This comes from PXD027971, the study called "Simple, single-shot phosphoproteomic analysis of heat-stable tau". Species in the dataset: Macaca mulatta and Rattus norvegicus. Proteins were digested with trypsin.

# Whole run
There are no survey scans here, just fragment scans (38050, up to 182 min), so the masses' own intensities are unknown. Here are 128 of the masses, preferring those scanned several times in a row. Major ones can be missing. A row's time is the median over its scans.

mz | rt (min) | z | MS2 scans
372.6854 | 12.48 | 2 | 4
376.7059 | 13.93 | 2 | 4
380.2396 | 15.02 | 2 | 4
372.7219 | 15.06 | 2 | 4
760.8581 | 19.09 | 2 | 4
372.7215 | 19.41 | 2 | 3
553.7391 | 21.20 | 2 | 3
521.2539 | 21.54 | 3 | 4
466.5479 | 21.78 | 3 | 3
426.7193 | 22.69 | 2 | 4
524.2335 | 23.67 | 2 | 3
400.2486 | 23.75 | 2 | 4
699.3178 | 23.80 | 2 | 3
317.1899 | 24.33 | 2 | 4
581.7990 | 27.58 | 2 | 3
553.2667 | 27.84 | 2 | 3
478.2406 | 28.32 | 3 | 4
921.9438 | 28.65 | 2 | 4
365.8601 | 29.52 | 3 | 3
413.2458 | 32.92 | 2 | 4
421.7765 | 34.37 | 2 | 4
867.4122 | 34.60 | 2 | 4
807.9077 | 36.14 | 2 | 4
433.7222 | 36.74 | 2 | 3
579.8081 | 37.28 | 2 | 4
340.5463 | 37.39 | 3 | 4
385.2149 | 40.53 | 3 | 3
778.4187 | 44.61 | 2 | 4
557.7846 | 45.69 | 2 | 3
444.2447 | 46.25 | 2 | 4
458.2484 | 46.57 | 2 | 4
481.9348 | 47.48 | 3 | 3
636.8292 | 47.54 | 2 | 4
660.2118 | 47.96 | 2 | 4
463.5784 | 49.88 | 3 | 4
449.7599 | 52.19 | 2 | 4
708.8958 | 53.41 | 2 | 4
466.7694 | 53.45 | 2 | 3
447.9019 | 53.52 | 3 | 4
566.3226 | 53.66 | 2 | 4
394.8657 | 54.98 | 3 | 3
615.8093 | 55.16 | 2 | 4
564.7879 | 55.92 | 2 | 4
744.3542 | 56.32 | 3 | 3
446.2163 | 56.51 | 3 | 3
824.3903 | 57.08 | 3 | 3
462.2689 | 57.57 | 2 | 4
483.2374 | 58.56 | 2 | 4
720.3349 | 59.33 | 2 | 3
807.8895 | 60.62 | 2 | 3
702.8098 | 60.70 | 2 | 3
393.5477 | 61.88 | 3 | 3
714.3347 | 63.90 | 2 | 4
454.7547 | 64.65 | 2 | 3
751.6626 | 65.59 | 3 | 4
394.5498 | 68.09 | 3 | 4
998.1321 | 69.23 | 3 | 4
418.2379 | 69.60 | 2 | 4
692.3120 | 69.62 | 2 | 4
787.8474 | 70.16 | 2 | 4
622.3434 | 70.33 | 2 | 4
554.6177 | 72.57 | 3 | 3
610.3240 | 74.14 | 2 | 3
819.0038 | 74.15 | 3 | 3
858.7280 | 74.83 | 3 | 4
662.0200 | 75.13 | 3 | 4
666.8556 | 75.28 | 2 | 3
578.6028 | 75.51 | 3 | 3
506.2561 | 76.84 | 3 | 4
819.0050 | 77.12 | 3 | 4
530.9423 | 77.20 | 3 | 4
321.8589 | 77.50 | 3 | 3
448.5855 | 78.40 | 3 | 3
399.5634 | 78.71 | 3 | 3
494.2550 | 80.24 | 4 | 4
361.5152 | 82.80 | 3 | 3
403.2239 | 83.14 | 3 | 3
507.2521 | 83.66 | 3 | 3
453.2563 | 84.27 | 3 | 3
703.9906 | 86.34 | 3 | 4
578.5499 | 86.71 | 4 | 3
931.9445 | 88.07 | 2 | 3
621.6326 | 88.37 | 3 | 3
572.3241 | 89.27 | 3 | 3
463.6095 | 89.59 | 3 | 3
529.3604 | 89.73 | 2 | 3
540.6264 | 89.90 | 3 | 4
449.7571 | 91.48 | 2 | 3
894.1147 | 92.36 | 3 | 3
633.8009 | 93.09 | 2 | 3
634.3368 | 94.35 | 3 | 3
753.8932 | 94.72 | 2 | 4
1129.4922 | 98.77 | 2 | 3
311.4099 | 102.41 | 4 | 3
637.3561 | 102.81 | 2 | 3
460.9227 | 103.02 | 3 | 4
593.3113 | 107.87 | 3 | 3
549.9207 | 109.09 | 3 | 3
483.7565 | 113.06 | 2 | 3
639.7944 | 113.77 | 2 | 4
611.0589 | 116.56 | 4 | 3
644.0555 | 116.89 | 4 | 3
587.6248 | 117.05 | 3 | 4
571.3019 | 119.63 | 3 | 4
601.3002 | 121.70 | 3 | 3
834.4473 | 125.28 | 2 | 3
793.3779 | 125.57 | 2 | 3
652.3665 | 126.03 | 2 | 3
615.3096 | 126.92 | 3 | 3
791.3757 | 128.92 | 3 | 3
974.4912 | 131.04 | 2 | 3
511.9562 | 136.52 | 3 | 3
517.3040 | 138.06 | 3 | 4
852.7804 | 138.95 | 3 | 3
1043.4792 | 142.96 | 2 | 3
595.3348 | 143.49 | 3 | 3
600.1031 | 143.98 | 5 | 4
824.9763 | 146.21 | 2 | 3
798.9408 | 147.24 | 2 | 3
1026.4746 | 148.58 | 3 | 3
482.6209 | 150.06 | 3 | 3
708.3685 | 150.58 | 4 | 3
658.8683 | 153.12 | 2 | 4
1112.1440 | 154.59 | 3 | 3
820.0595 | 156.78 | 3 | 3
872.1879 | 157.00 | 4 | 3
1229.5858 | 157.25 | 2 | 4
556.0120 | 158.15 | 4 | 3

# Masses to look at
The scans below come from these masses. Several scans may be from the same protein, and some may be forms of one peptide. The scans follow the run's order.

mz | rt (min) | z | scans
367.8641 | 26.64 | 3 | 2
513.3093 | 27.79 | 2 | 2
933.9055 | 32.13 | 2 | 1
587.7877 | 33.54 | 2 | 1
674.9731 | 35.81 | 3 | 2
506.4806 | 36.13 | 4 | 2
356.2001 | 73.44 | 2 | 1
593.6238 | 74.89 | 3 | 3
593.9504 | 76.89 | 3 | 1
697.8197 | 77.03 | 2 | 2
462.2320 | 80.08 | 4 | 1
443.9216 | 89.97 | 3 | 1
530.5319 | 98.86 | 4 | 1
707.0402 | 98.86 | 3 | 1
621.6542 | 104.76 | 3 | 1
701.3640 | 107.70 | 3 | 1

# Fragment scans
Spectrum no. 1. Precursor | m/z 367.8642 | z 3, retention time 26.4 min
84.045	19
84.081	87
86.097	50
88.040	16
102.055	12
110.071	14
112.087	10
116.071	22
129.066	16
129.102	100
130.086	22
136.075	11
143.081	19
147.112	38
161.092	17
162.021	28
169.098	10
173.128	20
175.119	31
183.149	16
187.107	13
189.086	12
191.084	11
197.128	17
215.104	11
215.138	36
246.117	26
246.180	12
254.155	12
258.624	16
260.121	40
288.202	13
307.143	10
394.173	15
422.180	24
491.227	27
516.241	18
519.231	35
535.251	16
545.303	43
Top hit: DKEPKEEVK 90%
Peaks accounted for:
  147.112 y(1)
  246.180 y(2)
  129.102 y(1)-H2O
  130.086 y(1)-NH3
  88.040 a(1)
  84.045 imm(E-H2O)
  84.081 imm(K-NH3)
  102.055 imm(E)

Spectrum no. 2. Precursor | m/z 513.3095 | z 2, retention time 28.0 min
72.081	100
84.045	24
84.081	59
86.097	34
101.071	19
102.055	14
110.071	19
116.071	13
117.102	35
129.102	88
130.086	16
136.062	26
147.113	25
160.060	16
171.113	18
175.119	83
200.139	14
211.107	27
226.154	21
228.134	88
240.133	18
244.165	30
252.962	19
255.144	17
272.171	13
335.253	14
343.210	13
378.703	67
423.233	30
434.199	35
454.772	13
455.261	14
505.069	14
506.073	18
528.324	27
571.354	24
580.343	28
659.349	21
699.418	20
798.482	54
Top hit: VQVQAQKPK 99%
Peaks accounted for:
  147.113 y(1)
  244.165 y(2)
  571.354 y(5)
  699.418 y(6)
  798.482 y(7)
  228.134 b(2)
  455.261 b(4)
  129.102 y(1)-H2O
  130.086 y(1)-NH3
  226.154 y(2)-H2O
  211.107 b(2)-NH3
  200.139 a(2)
  72.081 imm(V)
  84.045 imm(Q-NH3)
  84.081 imm(K-NH3)
  101.071 imm(Q)

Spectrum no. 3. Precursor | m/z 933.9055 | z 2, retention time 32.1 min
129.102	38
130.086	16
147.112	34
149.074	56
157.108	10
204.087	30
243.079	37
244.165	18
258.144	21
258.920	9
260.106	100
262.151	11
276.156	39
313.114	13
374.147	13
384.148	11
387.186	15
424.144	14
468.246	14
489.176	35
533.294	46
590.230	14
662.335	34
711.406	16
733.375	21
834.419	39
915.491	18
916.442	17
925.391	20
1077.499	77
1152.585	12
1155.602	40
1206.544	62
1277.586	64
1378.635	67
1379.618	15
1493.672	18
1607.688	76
Top hit: MQNDTAENETAEKEEK 99%
Peaks accounted for:
  147.112 y(1)
  276.156 y(2)
  533.294 y(4)
  662.335 y(5)
  733.375 y(6)
  834.419 y(7)
  1077.499 y(9)
  1206.544 y(10)
  1277.586 y(11)
  1378.635 y(12)
  1493.672 y(13)
  1607.688 y(14)
  260.106 b(2)
  374.147 b(3)
  489.176 b(4)
  590.230 b(5)
  129.102 y(1)-H2O
  130.086 y(1)-NH3
  258.144 y(2)-H2O
  387.186 y(3)-H2O
  243.079 b(2)-NH3
  925.391 prec-NH3++

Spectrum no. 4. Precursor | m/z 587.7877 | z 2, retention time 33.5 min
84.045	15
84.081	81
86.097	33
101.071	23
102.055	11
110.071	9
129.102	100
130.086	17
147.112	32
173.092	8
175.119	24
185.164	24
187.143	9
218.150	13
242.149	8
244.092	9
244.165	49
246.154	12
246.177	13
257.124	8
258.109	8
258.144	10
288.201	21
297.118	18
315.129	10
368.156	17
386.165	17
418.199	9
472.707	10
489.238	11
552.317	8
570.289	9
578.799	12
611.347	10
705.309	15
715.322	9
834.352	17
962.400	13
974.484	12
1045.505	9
Top hit: VIQESEAGDAR 99%
Peaks accounted for:
  175.119 y(1)
  246.154 y(2)
  418.199 y(4)
  489.238 y(5)
  705.309 y(7)
  834.352 y(8)
  962.400 y(9)
  472.707 y(9)-H2O++
  185.164 a(2)
  244.092 int AGD
  315.129 int AGDA
  84.045 imm(E-H2O)
  86.097 imm(L/I)
  101.071 imm(Q)
  102.055 imm(E)

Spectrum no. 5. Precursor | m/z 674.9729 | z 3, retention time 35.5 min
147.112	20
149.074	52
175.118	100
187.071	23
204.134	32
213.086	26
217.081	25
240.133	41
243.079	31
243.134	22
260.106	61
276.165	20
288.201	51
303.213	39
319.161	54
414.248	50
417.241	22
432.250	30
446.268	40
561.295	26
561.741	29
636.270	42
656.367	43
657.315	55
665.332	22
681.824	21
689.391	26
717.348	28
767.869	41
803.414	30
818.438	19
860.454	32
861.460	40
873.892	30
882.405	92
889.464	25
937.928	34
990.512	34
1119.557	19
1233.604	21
Relative to scan 3, this peptide measures about 156.10 Da heavier. Recurring here: scan 3's b(2). Shifted by that mass: scan 3's y(1) to 303.213 (y(2) here), y(2) to 432.250 (y(3) here), y(4) to 689.391 (y(5) here), y(5) to 818.438 (y(6) here), y(6) to 889.464 (y(7) here).
Top hit: MQNDTAENETAEKEEKR 99%
Peaks accounted for:
  175.118 y(1)
  303.213 y(2)
  432.250 y(3)
  561.295 y(4)
  689.391 y(5)
  818.438 y(6)
  889.464 y(7)
  990.512 y(8)
  1119.557 y(9)
  1233.604 y(10)
  681.824 y(11)++
  717.348 y(12)++
  767.869 y(13)++
  882.405 y(15)++
  260.106 b(2)
  414.248 y(3)-H2O
  873.892 y(15)-NH3++
  937.928 y(16)-NH3++
  243.079 b(2)-NH3
  217.081 int DT

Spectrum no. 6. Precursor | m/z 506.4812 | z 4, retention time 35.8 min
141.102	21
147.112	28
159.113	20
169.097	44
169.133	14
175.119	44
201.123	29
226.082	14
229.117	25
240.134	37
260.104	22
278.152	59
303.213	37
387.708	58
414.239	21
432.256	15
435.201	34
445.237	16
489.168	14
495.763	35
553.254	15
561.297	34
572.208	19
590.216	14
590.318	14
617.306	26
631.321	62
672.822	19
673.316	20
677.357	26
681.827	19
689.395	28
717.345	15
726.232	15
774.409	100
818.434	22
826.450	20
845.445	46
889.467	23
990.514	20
Same neutral mass as scan 5, at another charge and at about the same time. The peaks in common include scan 5's y(3), y(4), y(5), y(6), y(7), y(8), y(11)++ and y(12)++.
Top hit: MQNDTAENETAEKEEKR 99%
Peaks accounted for:
  175.119 y(1)
  303.213 y(2)
  432.256 y(3)
  561.297 y(4)
  689.395 y(5)
  818.434 y(6)
  889.467 y(7)
  445.237 y(7)++
  990.514 y(8)
  495.763 y(8)++
  617.306 y(10)++
  681.827 y(11)++
  717.345 y(12)++
  260.104 b(2)
  590.216 b(5)
  672.822 y(11)-H2O++
  673.316 y(11)-NH3++
  572.208 b(5)-H2O
Probably mixed in: APAPSAVASSR [z=2] - b(2) 169.097, b(3) 240.134, y(7) 677.357, y(8) 774.409, y(9) 845.445

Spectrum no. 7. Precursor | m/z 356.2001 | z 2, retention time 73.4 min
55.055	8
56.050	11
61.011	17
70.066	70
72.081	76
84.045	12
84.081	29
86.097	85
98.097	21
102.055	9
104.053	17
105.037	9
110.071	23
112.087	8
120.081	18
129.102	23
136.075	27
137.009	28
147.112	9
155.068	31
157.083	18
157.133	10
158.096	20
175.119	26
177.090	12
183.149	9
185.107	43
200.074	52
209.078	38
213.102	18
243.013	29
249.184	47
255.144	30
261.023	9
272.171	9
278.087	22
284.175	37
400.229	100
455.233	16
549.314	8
Top hit: none found

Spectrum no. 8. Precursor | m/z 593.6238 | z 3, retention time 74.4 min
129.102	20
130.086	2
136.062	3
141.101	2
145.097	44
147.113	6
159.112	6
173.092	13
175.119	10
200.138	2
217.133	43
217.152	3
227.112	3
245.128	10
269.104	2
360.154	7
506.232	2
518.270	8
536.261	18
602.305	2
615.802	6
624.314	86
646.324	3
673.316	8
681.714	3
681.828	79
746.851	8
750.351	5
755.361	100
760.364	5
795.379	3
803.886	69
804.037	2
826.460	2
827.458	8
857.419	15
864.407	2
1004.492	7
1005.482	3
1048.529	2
Top hit: TAPFDSRFPNQNQTR 99%
Peaks accounted for:
  175.119 y(1)
  518.270 y(4)
  646.324 y(5)
  760.364 y(6)
  857.419 y(7)
  1004.492 y(8)
  624.314 y(10)++
  681.828 y(11)++
  755.361 y(12)++
  803.886 y(13)++
  536.261 y(13)+++
  173.092 b(2)
  615.802 y(10)-NH3++
  673.316 y(11)-NH3++
  746.851 y(12)-NH3++
  795.379 y(13)-NH3++
  145.097 a(2)
  217.133 int PF-CO
  245.128 int PF
  360.154 int PFD
  506.232 int FDSR
  750.351 int PFDSRF

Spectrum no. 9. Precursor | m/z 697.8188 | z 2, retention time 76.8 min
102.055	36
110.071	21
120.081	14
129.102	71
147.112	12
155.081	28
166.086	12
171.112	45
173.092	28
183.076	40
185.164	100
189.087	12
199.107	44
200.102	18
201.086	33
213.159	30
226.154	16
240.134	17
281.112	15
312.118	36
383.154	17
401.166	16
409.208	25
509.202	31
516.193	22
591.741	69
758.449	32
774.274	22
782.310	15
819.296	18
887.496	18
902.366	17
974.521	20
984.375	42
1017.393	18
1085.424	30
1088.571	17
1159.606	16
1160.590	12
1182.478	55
Top hit: VLPTSDDEEKDF 99%
Peaks accounted for:
  166.086 y(1)
  281.112 y(2)
  409.208 y(3)
  984.375 y(8)
  1085.424 y(9)
  1182.478 y(10)
  591.741 y(10)++
  213.159 b(2)
  185.164 a(2)
  516.193 int PTSDD
  102.055 imm(E)
  120.081 imm(F)
Probably mixed in: EAEAQAAMEANSEGSLTRPK [z=3] - y(1) 147.112, b(2) 201.086, b(4) 401.166, y(7) 758.449, y(8) 887.496, y(9) 974.521, y(10) 1088.571, y(11) 1159.606

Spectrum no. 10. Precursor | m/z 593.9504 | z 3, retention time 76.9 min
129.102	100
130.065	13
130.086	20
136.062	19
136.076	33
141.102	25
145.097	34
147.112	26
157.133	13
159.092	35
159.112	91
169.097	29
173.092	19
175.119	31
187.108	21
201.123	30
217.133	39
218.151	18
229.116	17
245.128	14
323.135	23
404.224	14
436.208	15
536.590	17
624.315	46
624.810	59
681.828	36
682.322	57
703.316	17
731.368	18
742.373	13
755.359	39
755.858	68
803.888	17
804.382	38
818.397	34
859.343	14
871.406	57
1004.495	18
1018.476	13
Top hit: TAPFDSRFPNENQTR 90%
Peaks accounted for:
  175.119 y(1)
  404.224 y(3)
  624.810 y(10)++
  682.322 y(11)++
  755.858 y(12)++
  804.382 y(13)++
  536.590 y(13)+++
  173.092 b(2)
  145.097 a(2)

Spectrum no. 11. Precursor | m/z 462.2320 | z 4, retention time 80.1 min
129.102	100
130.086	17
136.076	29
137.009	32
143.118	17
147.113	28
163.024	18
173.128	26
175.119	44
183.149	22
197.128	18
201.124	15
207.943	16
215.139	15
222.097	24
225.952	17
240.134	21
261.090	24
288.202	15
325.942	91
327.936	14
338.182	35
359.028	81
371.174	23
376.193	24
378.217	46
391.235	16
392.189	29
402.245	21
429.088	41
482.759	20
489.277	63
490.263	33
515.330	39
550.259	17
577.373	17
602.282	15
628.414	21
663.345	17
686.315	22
Top hit: [Gln->pyro-Glu]-QKMPEDGLSDDKKPFK 90%
Peaks accounted for:
  147.113 y(1)
  391.235 y(3)
  482.759 y(8)++
  240.134 b(2)
  371.174 b(3)
  129.102 y(1)-H2O
  130.086 y(1)-NH3

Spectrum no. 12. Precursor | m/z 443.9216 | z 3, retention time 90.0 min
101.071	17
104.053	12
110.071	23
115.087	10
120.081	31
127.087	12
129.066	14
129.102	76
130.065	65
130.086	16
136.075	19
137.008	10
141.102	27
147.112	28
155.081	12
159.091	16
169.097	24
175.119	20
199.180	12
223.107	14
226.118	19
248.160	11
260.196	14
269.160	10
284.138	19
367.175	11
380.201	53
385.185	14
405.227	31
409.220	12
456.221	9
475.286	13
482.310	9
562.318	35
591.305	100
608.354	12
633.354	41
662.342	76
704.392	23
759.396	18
Top hit: KIPWTAASSQLK 99%
Peaks accounted for:
  147.112 y(1)
  260.196 y(2)
  475.286 y(4)
  562.318 y(5)
  633.354 y(6)
  704.392 y(7)
  129.102 y(1)-H2O
  130.086 y(1)-NH3
  608.354 b(5)-H2O
  101.071 imm(Q)
  159.091 imm(W)
Probably mixed in: AGPAWMVR [z=2] - b(2) 129.066, y(1) 175.119, b(3) 226.118, y(3) 405.227, y(4) 591.305, y(5) 662.342, y(6) 759.396

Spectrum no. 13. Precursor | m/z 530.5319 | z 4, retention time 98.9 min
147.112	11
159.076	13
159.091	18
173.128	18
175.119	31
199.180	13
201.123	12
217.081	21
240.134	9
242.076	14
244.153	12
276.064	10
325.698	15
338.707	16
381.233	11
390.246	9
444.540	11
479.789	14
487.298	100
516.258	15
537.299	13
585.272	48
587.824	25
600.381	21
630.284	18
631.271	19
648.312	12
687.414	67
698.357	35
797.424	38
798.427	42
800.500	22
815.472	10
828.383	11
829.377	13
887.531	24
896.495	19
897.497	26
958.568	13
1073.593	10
Top hit: QKEFDPTVTDASLSLPSKR 99%
Peaks accounted for:
  175.119 y(1)
  390.246 y(3)
  487.298 y(4)
  244.153 y(4)++
  600.381 y(5)
  687.414 y(6)
  800.500 y(7)
  887.531 y(8)
  958.568 y(9)
  479.789 y(9)++
  1073.593 y(10)
  537.299 y(10)++
  587.824 y(11)++
  240.134 b(2)-NH3
  630.284 b(5)-H2O
  631.271 b(5)-NH3
  828.383 b(7)-H2O
  829.377 b(7)-NH3
  159.076 int AS
  173.128 int TV-CO
  201.123 int TV
  217.081 int TD

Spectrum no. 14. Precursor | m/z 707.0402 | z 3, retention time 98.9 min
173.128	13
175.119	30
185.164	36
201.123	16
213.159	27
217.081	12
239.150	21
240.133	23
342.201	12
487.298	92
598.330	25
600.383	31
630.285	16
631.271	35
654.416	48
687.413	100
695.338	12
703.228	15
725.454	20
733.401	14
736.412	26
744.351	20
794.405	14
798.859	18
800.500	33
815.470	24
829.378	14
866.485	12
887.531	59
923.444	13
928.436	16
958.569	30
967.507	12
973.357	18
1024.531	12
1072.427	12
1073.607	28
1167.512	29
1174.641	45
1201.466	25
The same neutral mass as scan 13, in a different charge state and at about the same time. The peaks in common include that scan's y(1), y(4), y(5), y(6), y(7), y(8), y(9) and y(10).
Top hit: QKEFDPTVTDASLSLPSKR 99%
Peaks accounted for:
  175.119 y(1)
  487.298 y(4)
  600.383 y(5)
  687.413 y(6)
  800.500 y(7)
  887.531 y(8)
  958.569 y(9)
  1073.607 y(10)
  1174.641 y(11)
  736.412 y(14)++
  239.150 b(2)-H2O
  240.133 b(2)-NH3
  630.285 b(5)-H2O
  631.271 b(5)-NH3
  829.378 b(7)-NH3
  928.436 b(8)-NH3
  173.128 int TV-CO
  201.123 int TV
  217.081 int TD

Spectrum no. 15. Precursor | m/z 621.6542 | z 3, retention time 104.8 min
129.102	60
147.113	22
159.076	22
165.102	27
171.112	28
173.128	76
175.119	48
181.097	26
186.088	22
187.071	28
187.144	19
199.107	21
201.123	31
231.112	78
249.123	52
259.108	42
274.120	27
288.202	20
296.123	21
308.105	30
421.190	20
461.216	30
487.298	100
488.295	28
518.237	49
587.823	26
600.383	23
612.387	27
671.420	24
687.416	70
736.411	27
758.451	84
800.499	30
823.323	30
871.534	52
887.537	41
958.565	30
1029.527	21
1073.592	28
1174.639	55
Compared with scan 13, the neutral mass is about 256.16 Da lighter. Recurring here: scan 13's y(4), y(5), y(6), y(7), y(8), y(9), y(10) and y(11)++.
Top hit: EFDPTVTDASLSLPSKR 99%
Peaks accounted for:
  175.119 y(1)
  487.298 y(4)
  600.383 y(5)
  687.416 y(6)
  800.499 y(7)
  887.537 y(8)
  958.565 y(9)
  1073.592 y(10)
  1174.639 y(11)
  587.823 y(11)++
  736.411 y(14)++
  259.108 b(2)-H2O
  249.123 a(2)

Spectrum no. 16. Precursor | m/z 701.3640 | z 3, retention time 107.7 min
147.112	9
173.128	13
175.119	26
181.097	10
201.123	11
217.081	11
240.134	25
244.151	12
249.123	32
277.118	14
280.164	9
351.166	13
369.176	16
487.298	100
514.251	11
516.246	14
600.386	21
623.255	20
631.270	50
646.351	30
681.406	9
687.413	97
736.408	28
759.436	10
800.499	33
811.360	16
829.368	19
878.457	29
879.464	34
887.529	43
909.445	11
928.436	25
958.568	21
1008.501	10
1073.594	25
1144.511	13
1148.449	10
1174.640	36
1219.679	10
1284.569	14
Relative to scan 13, the neutral mass is about 17.03 Da lighter. Shared peaks include that scan's y(4), y(4)++, y(5), y(6), y(7), y(8), y(9) and y(10).
Top hit: [Gln->pyro-Glu]-QKEFDPTVTDASLSLPSKR 99%
Peaks accounted for:
  175.119 y(1)
  487.298 y(4)
  244.151 y(4)++
  600.386 y(5)
  687.413 y(6)
  800.499 y(7)
  887.529 y(8)
  958.568 y(9)
  1073.594 y(10)
  1174.640 y(11)
  736.408 y(14)++
  240.134 b(2)
  369.176 b(3)
  516.246 b(4)
  631.270 b(5)
  829.368 b(7)
  928.436 b(8)
  1144.511 b(10)
  351.166 b(3)-H2O
  811.360 b(7)-H2O
  1284.569 b(12)-H2O
  173.128 int TV-CO
  201.123 int TV
  217.081 int TD
  249.123 int EF-CO
  277.118 int EF
  514.251 int PTVTD

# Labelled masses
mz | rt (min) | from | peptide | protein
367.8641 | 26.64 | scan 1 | DKEPKEEVK | CALD1
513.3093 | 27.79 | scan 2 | VQVQAQKPK | SLIRP
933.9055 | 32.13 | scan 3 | MQNDTAENETAEKEEK | CALD1
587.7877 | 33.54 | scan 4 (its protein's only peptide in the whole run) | VIQESEAGDAR | SYNPO2 (rests on one peptide)
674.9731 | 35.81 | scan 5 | MQNDTAENETAEKEEKR | CALD1
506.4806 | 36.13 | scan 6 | MQNDTAENETAEKEEKR | CALD1
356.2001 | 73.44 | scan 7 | unlabelled | -
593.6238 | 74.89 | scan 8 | TAPFDSRFPNQNQTR | COX6B1
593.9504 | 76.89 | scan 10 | TAPFDSRFPNENQTR | COX6B1 (or a close relative)
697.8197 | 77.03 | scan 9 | VLPTSDDEEKDF | SLIRP
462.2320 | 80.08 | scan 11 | [Gln->pyro-Glu]-QKMPEDGLSDDKKPFK | CALD1
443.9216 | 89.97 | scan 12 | KIPWTAASSQLK | SLIRP
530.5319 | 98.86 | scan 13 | QKEFDPTVTDASLSLPSKR | CALD1
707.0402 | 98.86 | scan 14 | QKEFDPTVTDASLSLPSKR | CALD1
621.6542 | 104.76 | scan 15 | EFDPTVTDASLSLPSKR | CALD1
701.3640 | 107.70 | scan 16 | [Gln->pyro-Glu]-QKEFDPTVTDASLSLPSKR | CALD1

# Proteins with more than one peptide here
- Scans 1, 3, 5, 6, 11, 13, 14, 15 and 16: 6 peptides of Caldesmon 1 (CALD1, F7H4L5). These scans cover residues 118-153, 485-493 and 634-649 of its 807 residues.
- Scans 2, 9 and 12: 3 peptides of SRA stem-loop-interacting RNA-binding protein, mitochondrial (SLIRP, G7MYX2). These scans cover residues 25-36 and 89-109 of its 109 residues.
- Scans 8 and 10: 2 peptides of Cytochrome c oxidase subunit 6B1 (COX6B1, Q53CG4). These scans cover residues 15-29 of its 87 residues. 1 of the peptides could also come from a close relative.